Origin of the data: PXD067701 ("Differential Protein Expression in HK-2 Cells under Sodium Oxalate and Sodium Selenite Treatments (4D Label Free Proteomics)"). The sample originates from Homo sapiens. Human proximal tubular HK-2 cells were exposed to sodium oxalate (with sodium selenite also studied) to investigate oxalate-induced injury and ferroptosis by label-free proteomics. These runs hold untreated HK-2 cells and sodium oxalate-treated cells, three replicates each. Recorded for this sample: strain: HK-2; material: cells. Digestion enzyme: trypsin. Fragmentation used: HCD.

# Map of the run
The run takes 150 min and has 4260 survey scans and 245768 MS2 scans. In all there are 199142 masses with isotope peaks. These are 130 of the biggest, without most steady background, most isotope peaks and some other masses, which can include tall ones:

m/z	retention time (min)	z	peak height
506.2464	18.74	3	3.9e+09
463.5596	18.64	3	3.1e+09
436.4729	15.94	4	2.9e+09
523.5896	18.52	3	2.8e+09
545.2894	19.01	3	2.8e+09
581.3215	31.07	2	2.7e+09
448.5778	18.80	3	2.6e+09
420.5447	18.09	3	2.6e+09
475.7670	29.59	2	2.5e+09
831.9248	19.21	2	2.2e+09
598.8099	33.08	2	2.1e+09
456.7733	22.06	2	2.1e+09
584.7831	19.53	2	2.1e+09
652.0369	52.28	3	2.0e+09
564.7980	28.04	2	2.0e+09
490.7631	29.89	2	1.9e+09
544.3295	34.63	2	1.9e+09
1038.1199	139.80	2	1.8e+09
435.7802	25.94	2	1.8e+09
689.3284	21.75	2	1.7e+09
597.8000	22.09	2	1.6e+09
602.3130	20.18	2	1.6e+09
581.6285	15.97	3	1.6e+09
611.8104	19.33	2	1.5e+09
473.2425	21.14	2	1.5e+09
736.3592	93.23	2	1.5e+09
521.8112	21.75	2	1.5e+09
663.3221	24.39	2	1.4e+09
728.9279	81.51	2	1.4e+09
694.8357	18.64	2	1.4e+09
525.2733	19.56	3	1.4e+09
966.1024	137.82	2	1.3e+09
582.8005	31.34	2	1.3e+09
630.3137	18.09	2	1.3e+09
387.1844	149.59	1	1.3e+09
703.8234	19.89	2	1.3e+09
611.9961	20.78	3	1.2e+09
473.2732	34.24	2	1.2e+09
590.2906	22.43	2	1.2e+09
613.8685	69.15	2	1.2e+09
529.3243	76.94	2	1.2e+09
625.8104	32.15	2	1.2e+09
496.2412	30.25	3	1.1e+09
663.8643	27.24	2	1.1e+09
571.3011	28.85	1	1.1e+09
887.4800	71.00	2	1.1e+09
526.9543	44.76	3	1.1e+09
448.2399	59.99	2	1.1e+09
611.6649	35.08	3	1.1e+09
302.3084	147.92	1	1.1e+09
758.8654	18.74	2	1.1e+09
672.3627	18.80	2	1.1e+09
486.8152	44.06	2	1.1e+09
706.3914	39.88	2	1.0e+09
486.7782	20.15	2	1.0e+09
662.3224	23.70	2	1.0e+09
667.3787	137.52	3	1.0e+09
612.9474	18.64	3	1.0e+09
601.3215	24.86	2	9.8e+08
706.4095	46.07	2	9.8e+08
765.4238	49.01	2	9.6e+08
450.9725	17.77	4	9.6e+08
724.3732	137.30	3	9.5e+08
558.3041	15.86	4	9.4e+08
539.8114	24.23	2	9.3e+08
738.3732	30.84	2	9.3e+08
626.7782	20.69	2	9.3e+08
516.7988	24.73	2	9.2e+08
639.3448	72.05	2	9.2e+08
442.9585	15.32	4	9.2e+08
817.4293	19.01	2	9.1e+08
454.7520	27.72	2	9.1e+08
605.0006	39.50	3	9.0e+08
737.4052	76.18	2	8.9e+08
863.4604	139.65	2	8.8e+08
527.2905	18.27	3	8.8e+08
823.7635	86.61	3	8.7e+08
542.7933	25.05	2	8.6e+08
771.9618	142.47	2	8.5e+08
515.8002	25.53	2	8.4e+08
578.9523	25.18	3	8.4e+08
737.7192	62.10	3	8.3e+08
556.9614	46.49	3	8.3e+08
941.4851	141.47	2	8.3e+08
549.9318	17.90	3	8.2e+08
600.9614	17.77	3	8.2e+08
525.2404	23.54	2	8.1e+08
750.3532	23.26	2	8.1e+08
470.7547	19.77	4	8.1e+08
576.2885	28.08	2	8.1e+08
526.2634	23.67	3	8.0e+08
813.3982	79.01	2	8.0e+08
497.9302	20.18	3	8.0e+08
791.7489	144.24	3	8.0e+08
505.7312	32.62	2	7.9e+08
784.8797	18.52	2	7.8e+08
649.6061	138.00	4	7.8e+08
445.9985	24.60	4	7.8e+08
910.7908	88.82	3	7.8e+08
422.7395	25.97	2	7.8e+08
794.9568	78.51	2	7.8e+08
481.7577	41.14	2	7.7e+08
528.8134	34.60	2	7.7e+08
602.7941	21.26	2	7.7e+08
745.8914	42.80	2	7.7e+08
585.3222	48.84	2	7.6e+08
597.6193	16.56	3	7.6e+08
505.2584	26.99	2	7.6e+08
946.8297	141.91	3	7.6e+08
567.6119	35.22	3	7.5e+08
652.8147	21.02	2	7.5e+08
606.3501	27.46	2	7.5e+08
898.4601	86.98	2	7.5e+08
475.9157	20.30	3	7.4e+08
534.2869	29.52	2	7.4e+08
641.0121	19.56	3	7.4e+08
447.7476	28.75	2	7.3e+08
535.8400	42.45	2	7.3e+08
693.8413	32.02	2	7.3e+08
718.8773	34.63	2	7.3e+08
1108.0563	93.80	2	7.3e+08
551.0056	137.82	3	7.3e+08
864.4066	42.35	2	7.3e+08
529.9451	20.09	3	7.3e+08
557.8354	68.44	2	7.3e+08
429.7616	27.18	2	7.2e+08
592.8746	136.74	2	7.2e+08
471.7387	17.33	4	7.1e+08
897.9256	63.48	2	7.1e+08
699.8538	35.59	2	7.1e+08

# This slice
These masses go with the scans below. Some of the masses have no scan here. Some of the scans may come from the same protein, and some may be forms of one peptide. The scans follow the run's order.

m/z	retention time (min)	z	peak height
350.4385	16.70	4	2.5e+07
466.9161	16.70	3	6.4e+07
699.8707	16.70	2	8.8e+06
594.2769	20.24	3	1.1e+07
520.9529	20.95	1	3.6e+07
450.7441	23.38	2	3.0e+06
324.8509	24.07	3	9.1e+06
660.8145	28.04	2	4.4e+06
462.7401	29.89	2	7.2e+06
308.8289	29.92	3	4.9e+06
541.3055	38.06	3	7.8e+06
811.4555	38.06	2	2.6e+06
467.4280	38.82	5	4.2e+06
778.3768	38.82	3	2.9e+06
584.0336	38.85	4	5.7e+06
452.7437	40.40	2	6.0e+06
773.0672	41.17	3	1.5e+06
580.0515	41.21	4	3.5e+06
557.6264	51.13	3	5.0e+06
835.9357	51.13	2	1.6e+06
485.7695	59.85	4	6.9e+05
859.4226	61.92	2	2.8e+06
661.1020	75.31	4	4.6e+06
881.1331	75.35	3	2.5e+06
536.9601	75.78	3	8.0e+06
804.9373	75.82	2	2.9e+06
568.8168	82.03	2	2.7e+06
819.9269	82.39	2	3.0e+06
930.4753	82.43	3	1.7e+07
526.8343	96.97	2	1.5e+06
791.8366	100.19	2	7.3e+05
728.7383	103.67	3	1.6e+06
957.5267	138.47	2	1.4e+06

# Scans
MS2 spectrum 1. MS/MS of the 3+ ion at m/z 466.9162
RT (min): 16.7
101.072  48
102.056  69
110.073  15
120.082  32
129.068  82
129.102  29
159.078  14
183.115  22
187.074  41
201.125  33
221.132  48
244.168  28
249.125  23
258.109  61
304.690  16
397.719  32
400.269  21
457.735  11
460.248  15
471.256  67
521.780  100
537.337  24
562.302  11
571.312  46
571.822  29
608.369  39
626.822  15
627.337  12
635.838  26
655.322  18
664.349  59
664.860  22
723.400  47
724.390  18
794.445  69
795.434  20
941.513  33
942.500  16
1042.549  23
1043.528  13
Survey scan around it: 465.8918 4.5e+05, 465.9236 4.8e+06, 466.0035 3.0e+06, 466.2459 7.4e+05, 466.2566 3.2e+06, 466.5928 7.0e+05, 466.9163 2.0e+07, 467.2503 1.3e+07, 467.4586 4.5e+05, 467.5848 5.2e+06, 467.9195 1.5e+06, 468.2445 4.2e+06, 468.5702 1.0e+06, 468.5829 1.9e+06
Peak assignments: {"244.168": "y2 +PK", "400.269": "y3 +R", "537.337": "y4 +H", "608.369": "y5 +A", "304.690": "y5²⁺", "723.400": "y6 +D", "794.445": "y7 +A", "397.719": "y7²⁺", "941.513": "y8 +F", "471.256": "y8²⁺", "1042.549": "y9 +T", "521.780": "y9²⁺", "571.312": "y10²⁺ +V", "635.838": "y11²⁺ +E", "664.349": "y12²⁺ +G", "129.068": "b2 +AG", "258.109": "b3 +E", "129.102": "y1-H2O", "562.302": "y10-H2O²⁺", "626.822": "y11-H2O²⁺", "101.072": "a2", "159.078": "int(GE-CO)", "183.115": "int(VT-H2O)", "187.074": "int(GE)", "201.125": "int(VT)", "221.132": "int(TF-CO)", "249.125": "int(TF)", "102.056": "immonium E", "110.073": "immonium H", "120.082": "immonium F"}
ID: AGEVTFADAHRPK, 0.99

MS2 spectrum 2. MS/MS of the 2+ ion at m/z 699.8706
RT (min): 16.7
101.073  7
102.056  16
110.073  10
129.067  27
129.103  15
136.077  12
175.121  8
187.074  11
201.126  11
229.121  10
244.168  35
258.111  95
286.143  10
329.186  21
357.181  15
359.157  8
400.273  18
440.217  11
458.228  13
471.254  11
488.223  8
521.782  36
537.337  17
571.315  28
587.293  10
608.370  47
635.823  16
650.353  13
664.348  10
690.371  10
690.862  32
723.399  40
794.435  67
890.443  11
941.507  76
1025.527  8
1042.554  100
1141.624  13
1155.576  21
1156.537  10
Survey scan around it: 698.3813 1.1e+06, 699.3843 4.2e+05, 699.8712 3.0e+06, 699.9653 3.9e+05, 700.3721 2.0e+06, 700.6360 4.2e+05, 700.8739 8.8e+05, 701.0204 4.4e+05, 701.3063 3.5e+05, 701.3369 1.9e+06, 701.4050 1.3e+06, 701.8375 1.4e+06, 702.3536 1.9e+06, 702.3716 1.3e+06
The same neutral mass as scan 1, at another charge and at about the same time. Recurring here: scan 1's y6, y7, y8, y8²⁺, y9, y9²⁺, y10²⁺ and y12²⁺.
Peak assignments: {"244.168": "y2 +PK", "400.273": "y3 +R", "537.337": "y4 +H", "608.370": "y5 +A", "723.399": "y6 +D", "794.435": "y7 +A", "941.507": "y8 +F", "471.254": "y8²⁺", "1042.554": "y9 +T", "521.782": "y9²⁺", "1141.624": "y10 +V", "571.315": "y10²⁺", "664.348": "y12²⁺ +GE", "129.067": "b2 +AG", "258.111": "b3 +E", "357.181": "b4 +V", "458.228": "b5 +T", "1155.576": "b11", "129.103": "y1-H2O", "1025.527": "y9-NH3", "440.217": "b5-H2O", "587.293": "b6-H2O", "101.073": "a2", "329.186": "a4", "690.862": "p-H2O²⁺", "187.074": "int(GE)", "201.126": "int(VT)", "229.121": "int(EV)", "286.143": "int(GEV)", "102.056": "immonium E", "110.073": "immonium H"}
ID: AGEVTFADAHRPK, 0.99

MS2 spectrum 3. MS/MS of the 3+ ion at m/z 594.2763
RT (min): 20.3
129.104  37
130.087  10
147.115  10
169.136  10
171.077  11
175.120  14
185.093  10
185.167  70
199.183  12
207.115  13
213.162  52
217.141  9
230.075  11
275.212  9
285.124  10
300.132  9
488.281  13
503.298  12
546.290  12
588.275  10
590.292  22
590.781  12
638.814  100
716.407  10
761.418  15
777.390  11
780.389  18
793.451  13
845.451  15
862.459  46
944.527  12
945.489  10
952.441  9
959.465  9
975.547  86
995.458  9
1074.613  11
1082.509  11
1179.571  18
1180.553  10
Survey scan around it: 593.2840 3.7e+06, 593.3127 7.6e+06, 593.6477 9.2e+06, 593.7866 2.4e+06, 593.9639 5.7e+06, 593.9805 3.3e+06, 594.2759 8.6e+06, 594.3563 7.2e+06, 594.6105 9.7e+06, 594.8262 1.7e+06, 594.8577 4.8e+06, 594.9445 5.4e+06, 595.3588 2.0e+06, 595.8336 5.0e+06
Peak assignments: {"175.120": "y1 +R", "546.290": "y4 +SFH", "780.389": "y6 +SF", "995.458": "y8 +SQ", "1082.509": "y9 +S", "1179.571": "y10 +P", "590.292": "y10²⁺", "638.814": "y11²⁺ +P", "285.124": "b4-H2O", "588.275": "p-H2O³⁺"}
ID: GGSTSDPPSSQSFSFHR, 0.90

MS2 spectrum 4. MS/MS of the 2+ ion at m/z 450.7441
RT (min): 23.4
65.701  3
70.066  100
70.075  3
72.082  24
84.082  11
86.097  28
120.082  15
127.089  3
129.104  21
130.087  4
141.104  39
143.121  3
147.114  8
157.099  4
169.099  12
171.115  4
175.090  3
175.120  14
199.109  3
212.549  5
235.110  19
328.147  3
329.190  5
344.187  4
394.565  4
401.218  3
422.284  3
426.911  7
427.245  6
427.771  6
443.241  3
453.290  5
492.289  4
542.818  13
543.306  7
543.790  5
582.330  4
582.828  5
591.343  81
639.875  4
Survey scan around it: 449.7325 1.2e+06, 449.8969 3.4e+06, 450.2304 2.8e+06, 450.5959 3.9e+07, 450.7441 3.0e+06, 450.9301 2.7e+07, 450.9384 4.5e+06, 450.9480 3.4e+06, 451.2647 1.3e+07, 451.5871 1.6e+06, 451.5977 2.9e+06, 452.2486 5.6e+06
Peak assignments: {"175.120": "y1 +R", "329.190": "y3 +PG", "443.241": "y4 +N", "344.187": "y6²⁺ +PF", "157.099": "b2 +GV", "129.104": "a2", "70.066": "immonium P", "72.082": "immonium V", "120.082": "immonium F"}
ID: GVGPFNPGR, 0.55 / something unlisted, 0.45

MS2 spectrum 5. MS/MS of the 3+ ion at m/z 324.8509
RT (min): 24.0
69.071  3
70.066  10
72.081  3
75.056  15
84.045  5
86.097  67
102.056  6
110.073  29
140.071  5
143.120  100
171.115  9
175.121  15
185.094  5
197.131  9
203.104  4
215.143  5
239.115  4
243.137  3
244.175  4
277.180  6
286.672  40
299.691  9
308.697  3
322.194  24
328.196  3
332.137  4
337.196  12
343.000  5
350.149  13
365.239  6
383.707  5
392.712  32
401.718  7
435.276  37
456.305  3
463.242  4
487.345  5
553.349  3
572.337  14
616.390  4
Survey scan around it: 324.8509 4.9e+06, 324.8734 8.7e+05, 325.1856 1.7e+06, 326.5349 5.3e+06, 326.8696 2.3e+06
Peak assignments: {"175.121": "y1 +R", "322.194": "y2 +F", "435.276": "y3 +L", "572.337": "y4 +H", "286.672": "y4²⁺", "337.196": "y5²⁺ +T", "401.718": "y6²⁺ +E", "171.115": "b2 +GI", "392.712": "y6-H2O²⁺", "143.120": "a2", "215.143": "int(IE-CO)", "239.115": "int(TH)", "243.137": "int(IE)", "84.045": "immonium E-H2O", "86.097": "immonium L/I", "102.056": "immonium E", "110.073": "immonium H"}
ID: GIETHLFR, 0.99

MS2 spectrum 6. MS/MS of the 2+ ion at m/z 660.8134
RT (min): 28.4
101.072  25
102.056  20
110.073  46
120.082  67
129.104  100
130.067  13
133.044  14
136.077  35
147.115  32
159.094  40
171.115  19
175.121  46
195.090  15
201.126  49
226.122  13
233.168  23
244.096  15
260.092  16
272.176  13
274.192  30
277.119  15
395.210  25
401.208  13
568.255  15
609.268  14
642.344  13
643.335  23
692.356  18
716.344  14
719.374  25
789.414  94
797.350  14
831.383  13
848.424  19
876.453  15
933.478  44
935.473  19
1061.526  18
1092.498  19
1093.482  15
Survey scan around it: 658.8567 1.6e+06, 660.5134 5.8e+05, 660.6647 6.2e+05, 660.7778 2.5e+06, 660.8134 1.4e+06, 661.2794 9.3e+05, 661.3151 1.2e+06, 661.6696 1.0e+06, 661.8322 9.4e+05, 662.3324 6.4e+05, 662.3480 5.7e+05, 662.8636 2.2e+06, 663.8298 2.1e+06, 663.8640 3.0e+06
Peak assignments: {"175.121": "y1 +R", "692.356": "y5", "789.414": "y6 +P", "395.210": "y6²⁺", "876.453": "y7 +S", "933.478": "y8 +G", "1061.526": "y9 +Q", "260.092": "b3 +SGD", "101.072": "immonium Q", "120.082": "immonium F", "133.044": "immonium C(cam)"}
ID: SGDQGSPPC[Carbamidomethyl]FLR, 0.99

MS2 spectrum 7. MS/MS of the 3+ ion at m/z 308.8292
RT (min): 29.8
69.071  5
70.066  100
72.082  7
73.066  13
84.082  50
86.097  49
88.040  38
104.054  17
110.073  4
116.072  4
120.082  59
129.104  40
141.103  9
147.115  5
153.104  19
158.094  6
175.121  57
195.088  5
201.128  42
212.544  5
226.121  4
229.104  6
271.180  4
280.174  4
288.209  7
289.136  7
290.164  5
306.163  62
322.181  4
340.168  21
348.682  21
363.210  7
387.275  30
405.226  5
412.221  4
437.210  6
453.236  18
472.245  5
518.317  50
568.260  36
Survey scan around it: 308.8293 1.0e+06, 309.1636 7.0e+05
Peak assignments: {"175.121": "y1 +R", "306.163": "y2 +M", "453.236": "y3 +F", "568.260": "y4 +D", "348.682": "y5²⁺ +K", "405.226": "y6²⁺ +L", "472.245": "b4", "158.094": "y1-NH3", "289.136": "y2-NH3", "340.168": "y5-NH3²⁺", "88.040": "a1", "201.128": "a2", "84.082": "immonium K-NH3", "86.097": "immonium L/I", "104.054": "immonium M", "120.082": "immonium F"}
ID: DLKDFMR, 0.99

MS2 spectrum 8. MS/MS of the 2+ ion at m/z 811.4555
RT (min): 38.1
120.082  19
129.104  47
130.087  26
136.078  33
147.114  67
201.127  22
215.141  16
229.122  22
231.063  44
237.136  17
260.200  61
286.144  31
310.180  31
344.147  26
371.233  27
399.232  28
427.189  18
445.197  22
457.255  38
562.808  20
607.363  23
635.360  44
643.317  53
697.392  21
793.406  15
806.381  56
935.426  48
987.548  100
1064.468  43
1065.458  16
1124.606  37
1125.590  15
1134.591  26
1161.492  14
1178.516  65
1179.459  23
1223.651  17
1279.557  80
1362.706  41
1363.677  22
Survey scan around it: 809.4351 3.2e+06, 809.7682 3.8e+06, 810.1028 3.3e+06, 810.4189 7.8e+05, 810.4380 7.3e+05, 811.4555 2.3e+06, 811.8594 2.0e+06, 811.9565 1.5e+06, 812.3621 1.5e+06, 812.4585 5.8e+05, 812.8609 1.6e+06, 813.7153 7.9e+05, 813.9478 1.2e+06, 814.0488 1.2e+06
Peak assignments: {"147.114": "y1 +K", "260.200": "y2 +L", "987.548": "y9", "1124.606": "y10 +H", "562.808": "y10²⁺", "697.392": "y13²⁺ +GIV", "229.122": "b2 +VE", "286.144": "b3 +G", "399.232": "b4 +I", "635.360": "b6 +VH", "1134.591": "b11", "1362.706": "b13 +ID", "129.104": "y1-H2O", "130.087": "y1-NH3", "201.127": "a2", "371.233": "a4", "607.363": "a6", "237.136": "int(VH)"}
ID: VEGIVHPTTAEIDLK, 0.99

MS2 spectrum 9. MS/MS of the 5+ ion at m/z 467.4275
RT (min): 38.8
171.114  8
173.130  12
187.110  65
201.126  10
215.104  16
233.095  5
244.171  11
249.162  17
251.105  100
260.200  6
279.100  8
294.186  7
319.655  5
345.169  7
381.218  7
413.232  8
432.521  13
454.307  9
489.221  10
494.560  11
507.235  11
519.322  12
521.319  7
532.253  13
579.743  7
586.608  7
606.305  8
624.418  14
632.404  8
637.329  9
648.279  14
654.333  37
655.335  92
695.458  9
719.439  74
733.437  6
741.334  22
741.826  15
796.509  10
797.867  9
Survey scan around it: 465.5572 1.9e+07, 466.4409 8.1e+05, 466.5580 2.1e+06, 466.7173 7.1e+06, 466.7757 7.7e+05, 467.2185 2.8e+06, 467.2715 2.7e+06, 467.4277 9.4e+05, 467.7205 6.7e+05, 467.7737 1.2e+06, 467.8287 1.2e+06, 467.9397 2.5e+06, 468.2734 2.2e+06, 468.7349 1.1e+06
Peak assignments: {"413.232": "y3 +HTR", "215.104": "y5³⁺ +DD", "579.743": "y9²⁺", "648.279": "y10²⁺ +H", "432.521": "y10³⁺", "741.334": "y12²⁺ +SV", "494.560": "y12³⁺", "797.867": "y13²⁺ +L", "532.253": "y13³⁺", "586.608": "y14³⁺ +Y", "171.114": "b2 +GL"}
ID: GLEYLYLSVHDEDRDDHTR, 0.90

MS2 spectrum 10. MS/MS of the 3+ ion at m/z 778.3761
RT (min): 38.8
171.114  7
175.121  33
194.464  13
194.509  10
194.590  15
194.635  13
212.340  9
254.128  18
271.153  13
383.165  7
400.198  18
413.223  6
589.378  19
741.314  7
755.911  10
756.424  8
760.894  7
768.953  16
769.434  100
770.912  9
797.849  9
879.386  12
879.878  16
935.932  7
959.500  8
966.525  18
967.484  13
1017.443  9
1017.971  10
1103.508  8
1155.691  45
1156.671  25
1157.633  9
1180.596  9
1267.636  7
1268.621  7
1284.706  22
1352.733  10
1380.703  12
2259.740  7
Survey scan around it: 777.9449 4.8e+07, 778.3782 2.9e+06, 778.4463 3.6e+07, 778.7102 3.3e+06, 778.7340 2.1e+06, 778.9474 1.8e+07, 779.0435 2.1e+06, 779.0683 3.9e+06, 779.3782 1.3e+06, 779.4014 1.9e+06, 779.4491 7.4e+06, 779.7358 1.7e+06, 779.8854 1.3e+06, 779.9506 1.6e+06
The same neutral mass as scan 9, in a different charge state and at about the same time. Recurring here: scan 9's b2, y3 and y13²⁺.
Peak assignments: {"175.121": "y1 +R", "413.223": "y3 +HT", "400.198": "y6²⁺ +RDD", "741.314": "y12²⁺", "797.849": "y13²⁺ +L", "879.386": "y14²⁺ +Y", "935.932": "y15²⁺ +L", "1017.443": "y16²⁺ +Y", "171.114": "b2 +GL"}
ID: GLEYLYLSVHDEDRDDHTR, 0.90

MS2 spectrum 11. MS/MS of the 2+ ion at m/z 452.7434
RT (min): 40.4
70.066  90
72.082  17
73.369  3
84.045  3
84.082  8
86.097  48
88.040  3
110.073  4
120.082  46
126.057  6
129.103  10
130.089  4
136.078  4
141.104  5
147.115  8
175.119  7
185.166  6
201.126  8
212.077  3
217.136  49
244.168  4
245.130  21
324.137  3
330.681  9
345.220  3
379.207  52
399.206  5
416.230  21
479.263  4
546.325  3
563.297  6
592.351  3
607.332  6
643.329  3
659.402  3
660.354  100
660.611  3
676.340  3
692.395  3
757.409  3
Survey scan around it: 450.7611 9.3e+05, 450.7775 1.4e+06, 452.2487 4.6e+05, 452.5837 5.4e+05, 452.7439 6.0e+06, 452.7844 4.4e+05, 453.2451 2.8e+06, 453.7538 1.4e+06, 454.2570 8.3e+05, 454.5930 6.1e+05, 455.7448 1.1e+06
Peak assignments: {"175.119": "y1 +R", "416.230": "y4 +PSG", "563.297": "y5 +F", "660.354": "y6 +P", "330.681": "y6²⁺", "757.409": "y7 +P", "379.207": "y7²⁺", "245.130": "b2 +FP", "399.206": "y4-NH3", "643.329": "y6-NH3", "217.136": "a2", "70.066": "immonium P", "120.082": "immonium F"}
ID: FPPFPSGR, 0.99

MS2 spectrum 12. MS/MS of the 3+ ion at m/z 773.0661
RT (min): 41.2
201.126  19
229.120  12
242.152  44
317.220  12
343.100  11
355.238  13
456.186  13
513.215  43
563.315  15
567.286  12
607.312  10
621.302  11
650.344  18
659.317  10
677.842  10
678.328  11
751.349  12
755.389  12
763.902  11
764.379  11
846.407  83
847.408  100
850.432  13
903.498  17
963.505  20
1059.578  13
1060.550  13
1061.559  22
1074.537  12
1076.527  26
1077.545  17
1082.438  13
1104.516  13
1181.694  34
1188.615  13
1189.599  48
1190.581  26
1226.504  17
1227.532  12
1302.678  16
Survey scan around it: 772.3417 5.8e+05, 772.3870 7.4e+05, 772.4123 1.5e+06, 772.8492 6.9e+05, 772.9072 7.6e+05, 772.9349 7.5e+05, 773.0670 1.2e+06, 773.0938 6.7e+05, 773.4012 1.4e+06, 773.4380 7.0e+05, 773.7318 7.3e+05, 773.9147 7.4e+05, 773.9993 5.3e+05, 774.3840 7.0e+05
Peak assignments: {"563.315": "y5", "678.328": "y6 +D", "850.432": "y8 +TA", "963.505": "y9 +L", "1104.516": "b9", "621.302": "b10²⁺ +H", "677.842": "b11²⁺ +L", "1059.578": "y10-NH3"}
ID: C[Carbamidomethyl]EDRPVVFTHLLTADHGPPR, 0.90

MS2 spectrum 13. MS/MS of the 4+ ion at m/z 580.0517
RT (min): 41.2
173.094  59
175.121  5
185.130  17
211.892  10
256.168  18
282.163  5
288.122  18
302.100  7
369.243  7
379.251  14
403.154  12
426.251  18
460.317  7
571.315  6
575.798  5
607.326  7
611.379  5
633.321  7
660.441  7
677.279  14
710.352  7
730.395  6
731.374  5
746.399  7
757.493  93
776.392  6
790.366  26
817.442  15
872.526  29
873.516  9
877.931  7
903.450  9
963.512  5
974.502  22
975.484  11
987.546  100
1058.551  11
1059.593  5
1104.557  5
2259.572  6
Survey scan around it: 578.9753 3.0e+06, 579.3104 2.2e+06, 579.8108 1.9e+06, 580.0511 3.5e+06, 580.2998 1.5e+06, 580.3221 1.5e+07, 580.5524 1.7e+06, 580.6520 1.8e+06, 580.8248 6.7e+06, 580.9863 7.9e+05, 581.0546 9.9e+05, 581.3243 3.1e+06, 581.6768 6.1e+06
Peak assignments: {"175.121": "y1 +R", "426.251": "y4 +GPP", "282.163": "y5²⁺ +H", "963.512": "y9", "607.326": "y11²⁺ +HL", "731.374": "y13²⁺ +FT", "877.931": "b15²⁺", "776.392": "b13-NH3²⁺", "575.798": "p-NH3⁴⁺"}
ID: C[Carbamidomethyl]EDRPVVFTHLLTADHGPPR, 0.90
Further peaks fit a co-eluting peptide: ALALLEDEER, 2+, precursor 579.81. Ions: b2 185.130, b3 256.168, b6 611.379, y5 677.279, y6 790.366, y7 903.450

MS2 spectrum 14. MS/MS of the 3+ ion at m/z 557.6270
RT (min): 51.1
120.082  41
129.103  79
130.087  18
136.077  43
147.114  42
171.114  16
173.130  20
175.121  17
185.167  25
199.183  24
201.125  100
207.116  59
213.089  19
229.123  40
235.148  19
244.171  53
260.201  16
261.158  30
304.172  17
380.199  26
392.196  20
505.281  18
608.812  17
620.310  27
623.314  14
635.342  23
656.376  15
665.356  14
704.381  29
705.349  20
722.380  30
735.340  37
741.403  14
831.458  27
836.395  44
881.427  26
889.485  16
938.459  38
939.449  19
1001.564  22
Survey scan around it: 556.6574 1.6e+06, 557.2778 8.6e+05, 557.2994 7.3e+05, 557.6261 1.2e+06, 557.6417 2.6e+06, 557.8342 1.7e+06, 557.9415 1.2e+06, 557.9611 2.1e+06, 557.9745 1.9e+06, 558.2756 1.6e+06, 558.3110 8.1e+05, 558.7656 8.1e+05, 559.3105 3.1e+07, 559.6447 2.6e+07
Peak assignments: {"147.114": "y1 +K", "261.158": "y2 +N", "392.196": "y3 +M", "505.281": "y4 +L", "620.310": "y5 +D", "735.340": "y6 +D", "836.395": "y7 +T", "380.199": "b3 +LEH", "635.342": "b6 +VGV", "722.380": "b7 +S", "129.103": "y1-H2O", "130.087": "y1-NH3", "704.381": "b7-H2O"}
ID: LEHVGVSLTDDLMNK, 0.99

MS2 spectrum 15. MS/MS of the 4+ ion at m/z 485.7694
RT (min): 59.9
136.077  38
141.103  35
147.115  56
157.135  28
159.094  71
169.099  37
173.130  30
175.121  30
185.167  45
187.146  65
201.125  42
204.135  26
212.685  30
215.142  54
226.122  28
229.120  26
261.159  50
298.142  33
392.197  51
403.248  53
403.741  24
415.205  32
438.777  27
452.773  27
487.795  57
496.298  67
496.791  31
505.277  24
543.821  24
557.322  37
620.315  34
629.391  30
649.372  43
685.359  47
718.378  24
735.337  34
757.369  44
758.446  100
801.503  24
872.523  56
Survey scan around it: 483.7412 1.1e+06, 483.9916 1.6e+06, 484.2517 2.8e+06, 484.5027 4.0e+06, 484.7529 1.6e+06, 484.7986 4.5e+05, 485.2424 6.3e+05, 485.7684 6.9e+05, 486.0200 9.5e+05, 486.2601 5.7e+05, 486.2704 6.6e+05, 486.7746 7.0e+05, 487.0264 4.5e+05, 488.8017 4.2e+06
Against scan 14, the neutral mass is about 269.19 Da heavier. Recurring here: that scan's y1, y2, y3, y4, y5 and y6. Moved by the same mass: that scan's b3 to 649.372 (b5 here).
Peak assignments: {"147.115": "y1 +K", "261.159": "y2 +N", "392.197": "y3 +M", "505.277": "y4 +L", "620.315": "y5 +D", "735.337": "y6 +D", "649.372": "b5", "452.773": "b8²⁺ +VGV", "496.298": "b9²⁺ +S", "718.378": "b13²⁺", "543.821": "b10-H2O²⁺"}
ID: LRLEHVGVSLTDDLMNK, 0.99

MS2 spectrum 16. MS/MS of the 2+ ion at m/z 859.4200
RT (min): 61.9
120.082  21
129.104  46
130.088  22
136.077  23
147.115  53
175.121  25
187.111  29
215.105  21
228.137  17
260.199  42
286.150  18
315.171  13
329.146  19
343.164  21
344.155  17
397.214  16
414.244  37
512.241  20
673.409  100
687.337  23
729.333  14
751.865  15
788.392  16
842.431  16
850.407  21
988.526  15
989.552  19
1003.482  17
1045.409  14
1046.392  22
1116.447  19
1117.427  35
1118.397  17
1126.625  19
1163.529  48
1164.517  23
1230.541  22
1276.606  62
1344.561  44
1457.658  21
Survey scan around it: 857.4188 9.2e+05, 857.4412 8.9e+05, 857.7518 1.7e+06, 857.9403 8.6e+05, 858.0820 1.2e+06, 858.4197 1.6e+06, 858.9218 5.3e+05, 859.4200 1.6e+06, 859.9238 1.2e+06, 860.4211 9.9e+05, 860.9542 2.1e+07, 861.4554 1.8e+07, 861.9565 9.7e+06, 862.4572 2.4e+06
Peak assignments: {"147.115": "y1 +K", "397.214": "y3 +SY", "512.241": "y4 +D", "788.392": "y6 +YI", "1003.482": "y8 +NT", "1163.529": "y9 +C[Carbamidomethyl]", "1276.606": "y10 +L", "329.146": "b4", "130.088": "y1-NH3", "129.104": "a2", "850.407": "p-H2O²⁺", "343.164": "int(GDGI)", "136.077": "immonium Y"}
ID: VGDGILC[Carbamidomethyl]NTYIDSYK, 0.99

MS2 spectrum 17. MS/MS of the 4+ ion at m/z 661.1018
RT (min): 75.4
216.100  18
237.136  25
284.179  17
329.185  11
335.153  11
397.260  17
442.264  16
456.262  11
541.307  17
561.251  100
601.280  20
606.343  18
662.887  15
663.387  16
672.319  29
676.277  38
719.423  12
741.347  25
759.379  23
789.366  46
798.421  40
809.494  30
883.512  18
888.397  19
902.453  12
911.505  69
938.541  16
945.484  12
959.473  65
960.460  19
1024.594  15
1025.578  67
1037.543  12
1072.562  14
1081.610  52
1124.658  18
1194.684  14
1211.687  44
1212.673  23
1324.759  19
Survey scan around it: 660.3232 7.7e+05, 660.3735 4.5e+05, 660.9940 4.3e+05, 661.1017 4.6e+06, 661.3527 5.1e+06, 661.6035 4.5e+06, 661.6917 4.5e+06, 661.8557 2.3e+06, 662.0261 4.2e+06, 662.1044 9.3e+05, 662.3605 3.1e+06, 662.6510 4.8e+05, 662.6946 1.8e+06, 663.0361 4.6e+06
Peak assignments: {"284.179": "y2 +HK", "397.260": "y3 +L", "809.494": "y7", "938.541": "y8 +E", "1025.578": "y9 +S", "1124.658": "y10 +V", "1211.687": "y11 +S", "606.343": "y11²⁺", "1324.759": "y12 +L", "662.887": "y12²⁺", "442.264": "y12³⁺", "719.423": "y13²⁺ +L", "237.136": "b2 +VH", "601.280": "b5 +SYN", "672.319": "b6 +A", "888.397": "b8 +SE", "759.379": "b14²⁺", "741.347": "b7-H2O", "329.185": "int(SQL)", "663.387": "y12²⁺ M+1"}
ID: VHSYNASETSQLLSVSEGELILHK, 0.99

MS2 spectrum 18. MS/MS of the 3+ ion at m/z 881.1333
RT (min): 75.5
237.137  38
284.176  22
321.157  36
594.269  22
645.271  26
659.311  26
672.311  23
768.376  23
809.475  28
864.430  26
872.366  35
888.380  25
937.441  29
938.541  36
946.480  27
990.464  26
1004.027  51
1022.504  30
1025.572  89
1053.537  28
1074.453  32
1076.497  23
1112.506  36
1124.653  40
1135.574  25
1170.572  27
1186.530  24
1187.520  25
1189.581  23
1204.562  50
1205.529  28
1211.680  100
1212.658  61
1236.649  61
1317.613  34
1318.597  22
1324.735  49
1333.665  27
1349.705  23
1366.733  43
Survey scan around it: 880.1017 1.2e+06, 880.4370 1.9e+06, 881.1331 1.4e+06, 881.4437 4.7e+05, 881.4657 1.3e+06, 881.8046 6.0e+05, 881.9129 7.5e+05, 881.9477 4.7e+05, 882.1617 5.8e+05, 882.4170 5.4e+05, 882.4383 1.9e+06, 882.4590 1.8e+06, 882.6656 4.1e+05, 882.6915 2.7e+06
The same neutral mass as scan 17, at another charge and at about the same time. Shared peaks include that scan's b6, b8, y2, y8, y9, y10, y11 and y12.
Peak assignments: {"284.176": "y2 +HK", "809.475": "y7", "938.541": "y8 +E", "1025.572": "y9 +S", "1124.653": "y10 +V", "1211.680": "y11 +S", "1324.735": "y12 +L", "237.137": "b2 +VH", "672.311": "b6", "888.380": "b8 +SE", "1317.613": "b12", "659.311": "b12²⁺", "1186.530": "b11-H2O", "1187.520": "b11-NH3", "1170.572": "b22-H2O²⁺"}
ID: VHSYNASETSQLLSVSEGELILHK, 0.90

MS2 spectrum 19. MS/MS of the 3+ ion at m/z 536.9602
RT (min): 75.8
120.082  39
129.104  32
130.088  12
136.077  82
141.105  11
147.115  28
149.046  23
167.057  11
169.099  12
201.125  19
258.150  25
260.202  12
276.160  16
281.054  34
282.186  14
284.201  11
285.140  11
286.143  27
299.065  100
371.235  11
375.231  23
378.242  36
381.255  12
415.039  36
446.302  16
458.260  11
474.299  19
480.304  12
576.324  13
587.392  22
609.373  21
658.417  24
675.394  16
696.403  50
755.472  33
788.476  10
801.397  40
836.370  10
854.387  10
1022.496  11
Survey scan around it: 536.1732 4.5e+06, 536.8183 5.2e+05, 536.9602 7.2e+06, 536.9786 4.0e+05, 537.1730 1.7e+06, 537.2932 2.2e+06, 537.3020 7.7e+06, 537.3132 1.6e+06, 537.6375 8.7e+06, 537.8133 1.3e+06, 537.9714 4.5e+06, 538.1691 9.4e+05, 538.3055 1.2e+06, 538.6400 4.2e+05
Peak assignments: {"147.115": "y1 +K", "276.160": "y2 +E", "375.231": "y3 +V", "474.299": "y4 +V", "587.392": "y5 +L", "658.417": "y6 +A", "755.472": "y7 +P", "378.242": "y7²⁺", "854.387": "b7", "1022.496": "b9 +PA", "129.104": "y1-H2O", "130.088": "y1-NH3", "258.150": "y2-H2O", "836.370": "b7-H2O", "282.186": "int(PAL)", "284.201": "int(ALV)", "381.255": "int(PALV)", "609.373": "int(PALVVE)", "120.082": "immonium F", "136.077": "immonium Y"}
ID: YGFHFTTPALVVEK, 0.90

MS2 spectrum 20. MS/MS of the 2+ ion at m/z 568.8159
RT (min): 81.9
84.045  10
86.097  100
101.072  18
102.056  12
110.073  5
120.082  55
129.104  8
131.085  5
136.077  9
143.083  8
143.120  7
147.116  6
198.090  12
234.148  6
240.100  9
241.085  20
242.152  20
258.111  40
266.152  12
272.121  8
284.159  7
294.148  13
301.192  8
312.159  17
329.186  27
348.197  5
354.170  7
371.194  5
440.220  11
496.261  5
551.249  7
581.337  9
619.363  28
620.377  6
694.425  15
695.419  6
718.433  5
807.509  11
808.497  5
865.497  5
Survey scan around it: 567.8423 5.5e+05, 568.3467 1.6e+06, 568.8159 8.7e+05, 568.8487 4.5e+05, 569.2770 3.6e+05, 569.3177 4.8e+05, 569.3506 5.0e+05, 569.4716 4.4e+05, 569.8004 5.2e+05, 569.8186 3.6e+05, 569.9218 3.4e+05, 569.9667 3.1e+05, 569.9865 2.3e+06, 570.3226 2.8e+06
Peak assignments: {"619.363": "y5", "718.433": "y6 +V", "865.497": "y7 +F", "143.083": "b2 +AA", "348.197": "int(SFL)", "84.045": "immonium E-H2O", "86.097": "immonium L/I", "102.056": "immonium E", "120.082": "immonium F"}
ID: AAEFVPSFLR, 0.75 / something unlisted, 0.25

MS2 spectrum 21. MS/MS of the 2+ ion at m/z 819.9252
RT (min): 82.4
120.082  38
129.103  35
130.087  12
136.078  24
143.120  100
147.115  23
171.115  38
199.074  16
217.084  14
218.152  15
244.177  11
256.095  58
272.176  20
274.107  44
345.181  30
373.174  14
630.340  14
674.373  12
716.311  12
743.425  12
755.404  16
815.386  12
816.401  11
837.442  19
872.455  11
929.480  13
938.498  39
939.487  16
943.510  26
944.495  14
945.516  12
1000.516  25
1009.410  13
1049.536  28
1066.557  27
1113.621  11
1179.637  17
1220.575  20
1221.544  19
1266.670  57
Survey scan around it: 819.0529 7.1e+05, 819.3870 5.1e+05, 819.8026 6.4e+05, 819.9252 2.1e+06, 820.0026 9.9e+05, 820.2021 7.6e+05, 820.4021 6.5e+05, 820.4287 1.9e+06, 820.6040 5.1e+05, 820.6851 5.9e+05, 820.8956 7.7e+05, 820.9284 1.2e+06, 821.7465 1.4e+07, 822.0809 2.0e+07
Peak assignments: {"147.115": "y1 +K", "218.152": "y2 +A", "674.373": "y6", "837.442": "y7 +Y", "938.498": "y8 +T", "1066.557": "y9 +Q", "1179.637": "y10 +L", "1266.670": "y11 +S", "217.084": "b2 +DT", "274.107": "b3 +G", "373.174": "b4 +V", "129.103": "y1-H2O", "130.087": "y1-NH3", "1049.536": "y9-NH3", "199.074": "b2-H2O", "256.095": "b3-H2O", "345.181": "a4", "136.078": "immonium Y"}
ID: DTGVSLQTYDDLLAK, 0.99

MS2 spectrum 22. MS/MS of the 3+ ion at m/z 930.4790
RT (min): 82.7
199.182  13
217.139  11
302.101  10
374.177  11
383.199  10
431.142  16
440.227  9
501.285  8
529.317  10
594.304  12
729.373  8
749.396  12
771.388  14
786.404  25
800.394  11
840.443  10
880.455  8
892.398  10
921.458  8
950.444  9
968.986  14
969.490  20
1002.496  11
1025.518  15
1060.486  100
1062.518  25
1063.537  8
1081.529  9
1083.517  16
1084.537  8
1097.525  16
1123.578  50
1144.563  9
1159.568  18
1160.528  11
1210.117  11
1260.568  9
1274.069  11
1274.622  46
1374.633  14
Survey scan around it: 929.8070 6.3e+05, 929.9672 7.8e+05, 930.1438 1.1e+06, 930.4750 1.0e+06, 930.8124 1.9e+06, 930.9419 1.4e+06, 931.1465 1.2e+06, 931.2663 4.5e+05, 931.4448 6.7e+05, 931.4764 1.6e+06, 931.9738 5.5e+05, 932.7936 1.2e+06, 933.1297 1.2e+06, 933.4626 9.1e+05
Peak assignments: {"529.317": "y5", "968.986": "y18²⁺", "1025.518": "y19²⁺ +I", "1123.578": "y21²⁺ +PV", "302.101": "b3 +DGE", "431.142": "b4 +E", "880.455": "y17-NH3²⁺", "969.490": "y18²⁺ M+1"}
ID: DGEELPVIC[Carbamidomethyl]QSSSGHMHALVLPGVTR, 0.60 / something unlisted, 0.40

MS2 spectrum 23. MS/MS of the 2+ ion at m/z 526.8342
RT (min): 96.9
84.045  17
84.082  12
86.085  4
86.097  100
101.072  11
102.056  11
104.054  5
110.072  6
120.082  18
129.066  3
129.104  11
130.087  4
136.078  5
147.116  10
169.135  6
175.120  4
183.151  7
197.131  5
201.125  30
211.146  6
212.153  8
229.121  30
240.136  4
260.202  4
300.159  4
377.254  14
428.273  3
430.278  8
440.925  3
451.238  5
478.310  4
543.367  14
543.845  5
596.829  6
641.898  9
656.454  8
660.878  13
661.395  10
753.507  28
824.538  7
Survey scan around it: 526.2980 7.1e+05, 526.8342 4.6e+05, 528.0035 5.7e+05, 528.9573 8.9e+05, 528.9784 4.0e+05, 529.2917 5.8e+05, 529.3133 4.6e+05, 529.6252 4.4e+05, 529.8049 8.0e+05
Peak assignments: {"175.120": "y1 +R", "430.278": "y4 +LAA", "543.367": "y5 +L", "656.454": "y6 +L", "753.507": "y7 +P", "377.254": "y7²⁺", "824.538": "y8 +A", "229.121": "b2 +DL", "300.159": "b3 +A", "201.125": "a2", "183.151": "int(PL-CO)", "211.146": "int(PL)", "86.097": "immonium L/I"}
ID: DLAPLLLAAR, 0.99

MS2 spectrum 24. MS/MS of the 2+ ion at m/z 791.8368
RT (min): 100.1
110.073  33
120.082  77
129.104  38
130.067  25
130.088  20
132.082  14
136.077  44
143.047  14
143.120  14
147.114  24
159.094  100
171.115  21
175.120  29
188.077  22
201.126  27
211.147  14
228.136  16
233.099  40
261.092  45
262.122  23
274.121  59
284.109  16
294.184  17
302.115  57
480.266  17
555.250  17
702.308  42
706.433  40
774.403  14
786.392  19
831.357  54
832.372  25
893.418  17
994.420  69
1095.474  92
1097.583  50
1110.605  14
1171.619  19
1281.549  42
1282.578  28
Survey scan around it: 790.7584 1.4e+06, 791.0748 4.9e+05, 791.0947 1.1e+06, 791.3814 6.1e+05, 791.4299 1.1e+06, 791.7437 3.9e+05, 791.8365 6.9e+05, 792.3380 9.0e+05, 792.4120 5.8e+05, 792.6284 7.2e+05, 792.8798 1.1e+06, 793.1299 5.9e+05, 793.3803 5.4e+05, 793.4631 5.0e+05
Peak assignments: {"175.120": "y1 +R", "555.250": "y4 +C[Carbamidomethyl]YG", "702.308": "y5 +F", "831.357": "y6 +E", "994.420": "y7 +Y", "1095.474": "y8 +T", "1281.549": "y9 +W", "302.115": "b2 +DW", "284.109": "b2-H2O", "274.121": "a2", "120.082": "immonium F", "136.077": "immonium Y", "159.094": "immonium W"}
ID: DWWTYEFC[Carbamidomethyl]YGR, 0.99

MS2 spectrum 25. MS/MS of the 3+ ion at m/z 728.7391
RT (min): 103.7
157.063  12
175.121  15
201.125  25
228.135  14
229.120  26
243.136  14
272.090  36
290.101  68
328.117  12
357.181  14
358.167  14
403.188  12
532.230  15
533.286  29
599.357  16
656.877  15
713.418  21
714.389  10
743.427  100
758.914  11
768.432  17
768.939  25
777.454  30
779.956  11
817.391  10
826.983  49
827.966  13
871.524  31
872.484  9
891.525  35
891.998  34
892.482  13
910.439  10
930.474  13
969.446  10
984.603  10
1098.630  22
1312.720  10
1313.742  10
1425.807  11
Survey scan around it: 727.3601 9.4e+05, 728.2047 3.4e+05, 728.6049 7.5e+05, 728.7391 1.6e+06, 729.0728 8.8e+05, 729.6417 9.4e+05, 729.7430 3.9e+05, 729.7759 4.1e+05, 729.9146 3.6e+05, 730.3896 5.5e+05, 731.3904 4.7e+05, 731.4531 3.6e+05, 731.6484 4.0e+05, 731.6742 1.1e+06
Peak assignments: {"175.121": "y1 +R", "533.286": "y4 +PFN", "743.427": "y6 +PL", "871.524": "y7 +K", "984.603": "y8 +L", "1098.630": "y9 +N", "599.357": "y10²⁺ +V", "1312.720": "y11 +D", "656.877": "y11²⁺", "1425.807": "y12 +L", "713.418": "y12²⁺", "777.454": "y13²⁺ +Q", "826.983": "y14²⁺ +V", "290.101": "b3 +SSD", "403.188": "b4 +L", "532.230": "b5 +E", "768.432": "y13-H2O²⁺", "768.939": "y13-NH3²⁺", "157.063": "b2-H2O", "272.090": "b3-H2O", "969.446": "b9-H2O", "201.125": "int(DL-CO)", "228.135": "int(VQ)", "229.120": "int(DL)", "243.136": "int(LE)", "357.181": "int(EVQ)"}
ID: SSDLEVQLDVNLKPLPFNR, 0.99

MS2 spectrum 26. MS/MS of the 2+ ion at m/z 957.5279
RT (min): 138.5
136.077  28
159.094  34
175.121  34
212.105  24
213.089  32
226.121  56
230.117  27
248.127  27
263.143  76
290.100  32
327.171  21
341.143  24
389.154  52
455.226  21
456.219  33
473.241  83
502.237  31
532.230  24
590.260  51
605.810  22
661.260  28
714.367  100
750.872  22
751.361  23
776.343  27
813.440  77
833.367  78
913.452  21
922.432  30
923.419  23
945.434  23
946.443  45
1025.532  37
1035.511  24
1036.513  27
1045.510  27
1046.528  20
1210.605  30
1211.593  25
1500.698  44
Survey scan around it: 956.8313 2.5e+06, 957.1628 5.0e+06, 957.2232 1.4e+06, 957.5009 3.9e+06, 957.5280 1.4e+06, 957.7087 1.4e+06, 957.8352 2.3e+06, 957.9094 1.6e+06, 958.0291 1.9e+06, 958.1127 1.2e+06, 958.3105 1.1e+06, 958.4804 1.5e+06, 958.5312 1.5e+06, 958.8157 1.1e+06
Peak assignments: {"263.143": "y2 +PF", "290.100": "b3 +SSD", "532.230": "b5 +LE"}
ID: SSDLEVQLDVNLKPLPF, 0.25 / something unlisted, 0.75

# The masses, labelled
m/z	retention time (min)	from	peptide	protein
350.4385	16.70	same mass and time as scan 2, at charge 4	AGEVTFADAHRPK	SRSF5
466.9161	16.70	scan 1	AGEVTFADAHRPK	SRSF5
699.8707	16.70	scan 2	AGEVTFADAHRPK	SRSF5
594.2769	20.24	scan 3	GGSTSDPPSSQSFSFHR	SNTB1
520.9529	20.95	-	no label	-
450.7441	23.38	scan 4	GVGPFNPGR (uncertain)	ZMYM2, if the peptide is right
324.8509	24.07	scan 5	GIETHLFR	SNTB1
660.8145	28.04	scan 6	SGDQGSPPC[Carbamidomethyl]FLR	OBSL1
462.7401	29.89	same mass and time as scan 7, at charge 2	DLKDFMR	SRSF5 (or a close relative)
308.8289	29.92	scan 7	DLKDFMR	SRSF5 (or a close relative)
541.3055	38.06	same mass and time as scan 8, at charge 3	VEGIVHPTTAEIDLK	MACROH2A2
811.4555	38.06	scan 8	VEGIVHPTTAEIDLK	MACROH2A2
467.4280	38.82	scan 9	GLEYLYLSVHDEDRDDHTR	DYNC1LI2
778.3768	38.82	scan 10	GLEYLYLSVHDEDRDDHTR	DYNC1LI2
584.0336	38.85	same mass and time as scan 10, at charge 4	GLEYLYLSVHDEDRDDHTR	DYNC1LI2
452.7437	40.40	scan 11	FPPFPSGR	MACROH2A2
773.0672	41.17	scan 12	C[Carbamidomethyl]EDRPVVFTHLLTADHGPPR	C8orf82
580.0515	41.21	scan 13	C[Carbamidomethyl]EDRPVVFTHLLTADHGPPR	C8orf82
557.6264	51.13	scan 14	LEHVGVSLTDDLMNK	FASTKD5
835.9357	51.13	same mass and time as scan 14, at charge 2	LEHVGVSLTDDLMNK	FASTKD5
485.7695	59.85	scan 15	LRLEHVGVSLTDDLMNK	FASTKD5
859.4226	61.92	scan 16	VGDGILC[Carbamidomethyl]NTYIDSYK	PDCD4
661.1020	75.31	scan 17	VHSYNASETSQLLSVSEGELILHK	FASTKD5
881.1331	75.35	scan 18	VHSYNASETSQLLSVSEGELILHK	FASTKD5
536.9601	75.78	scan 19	YGFHFTTPALVVEK	DYNC1LI2
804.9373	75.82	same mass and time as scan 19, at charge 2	YGFHFTTPALVVEK	DYNC1LI2
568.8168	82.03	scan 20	AAEFVPSFLR (uncertain)	GSPT2 (or a close relative), if the peptide is right
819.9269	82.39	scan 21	DTGVSLQTYDDLLAK	GDF15
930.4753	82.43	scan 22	DGEELPVIC[Carbamidomethyl]QSSSGHMHALVLPGVTR (uncertain)	OBSL1, if the peptide is right
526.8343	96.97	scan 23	DLAPLLLAAR	C8orf82
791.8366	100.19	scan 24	DWWTYEFC[Carbamidomethyl]YGR	OS9
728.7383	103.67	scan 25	SSDLEVQLDVNLKPLPFNR	FASTKD5
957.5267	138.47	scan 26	SSDLEVQLDVNLKPLPF (only a guess)	FASTKD5, if the peptide is right

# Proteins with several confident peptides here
- Scans 1, 2 and 7: 2 peptides of Serine/arginine-rich splicing factor 5 (SRSF5, Q13243). These scans cover residues 123-129 and 131-143 of its 272 residues. 1 of the peptides could also come from a close relative.
- Scans 3 and 5: 2 peptides of Beta-1-syntrophin (SNTB1, Q13884). These scans cover residues 223-239 and 407-414 of its 538 residues.
- Scans 8 and 11: 2 peptides of Core histone macro-H2A.2 (MACROH2A2, Q9P0M6). These scans cover residues 212-226 and 311-318 of its 372 residues.
- Scans 9, 10 and 19: 2 peptides of Cytoplasmic dynein 1 light intermediate chain 2 (DYNC1LI2, O43237). These scans cover residues 85-103 and 292-305 of its 492 residues.
- Scans 12, 13 and 23: 2 peptides of UPF0598 protein C8orf82 (C8orf82, Q6P1X6). These scans cover residues 107-126 and 205-214 of its 216 residues.
- Scans 14, 15, 17, 18 and 25: 4 peptides of FAST kinase domain-containing protein 5, mitochondrial (FASTKD5, Q7L8L6). These scans cover residues 127-150, 587-605 and 616-632 of its 764 residues. Scan 26 may belong here too.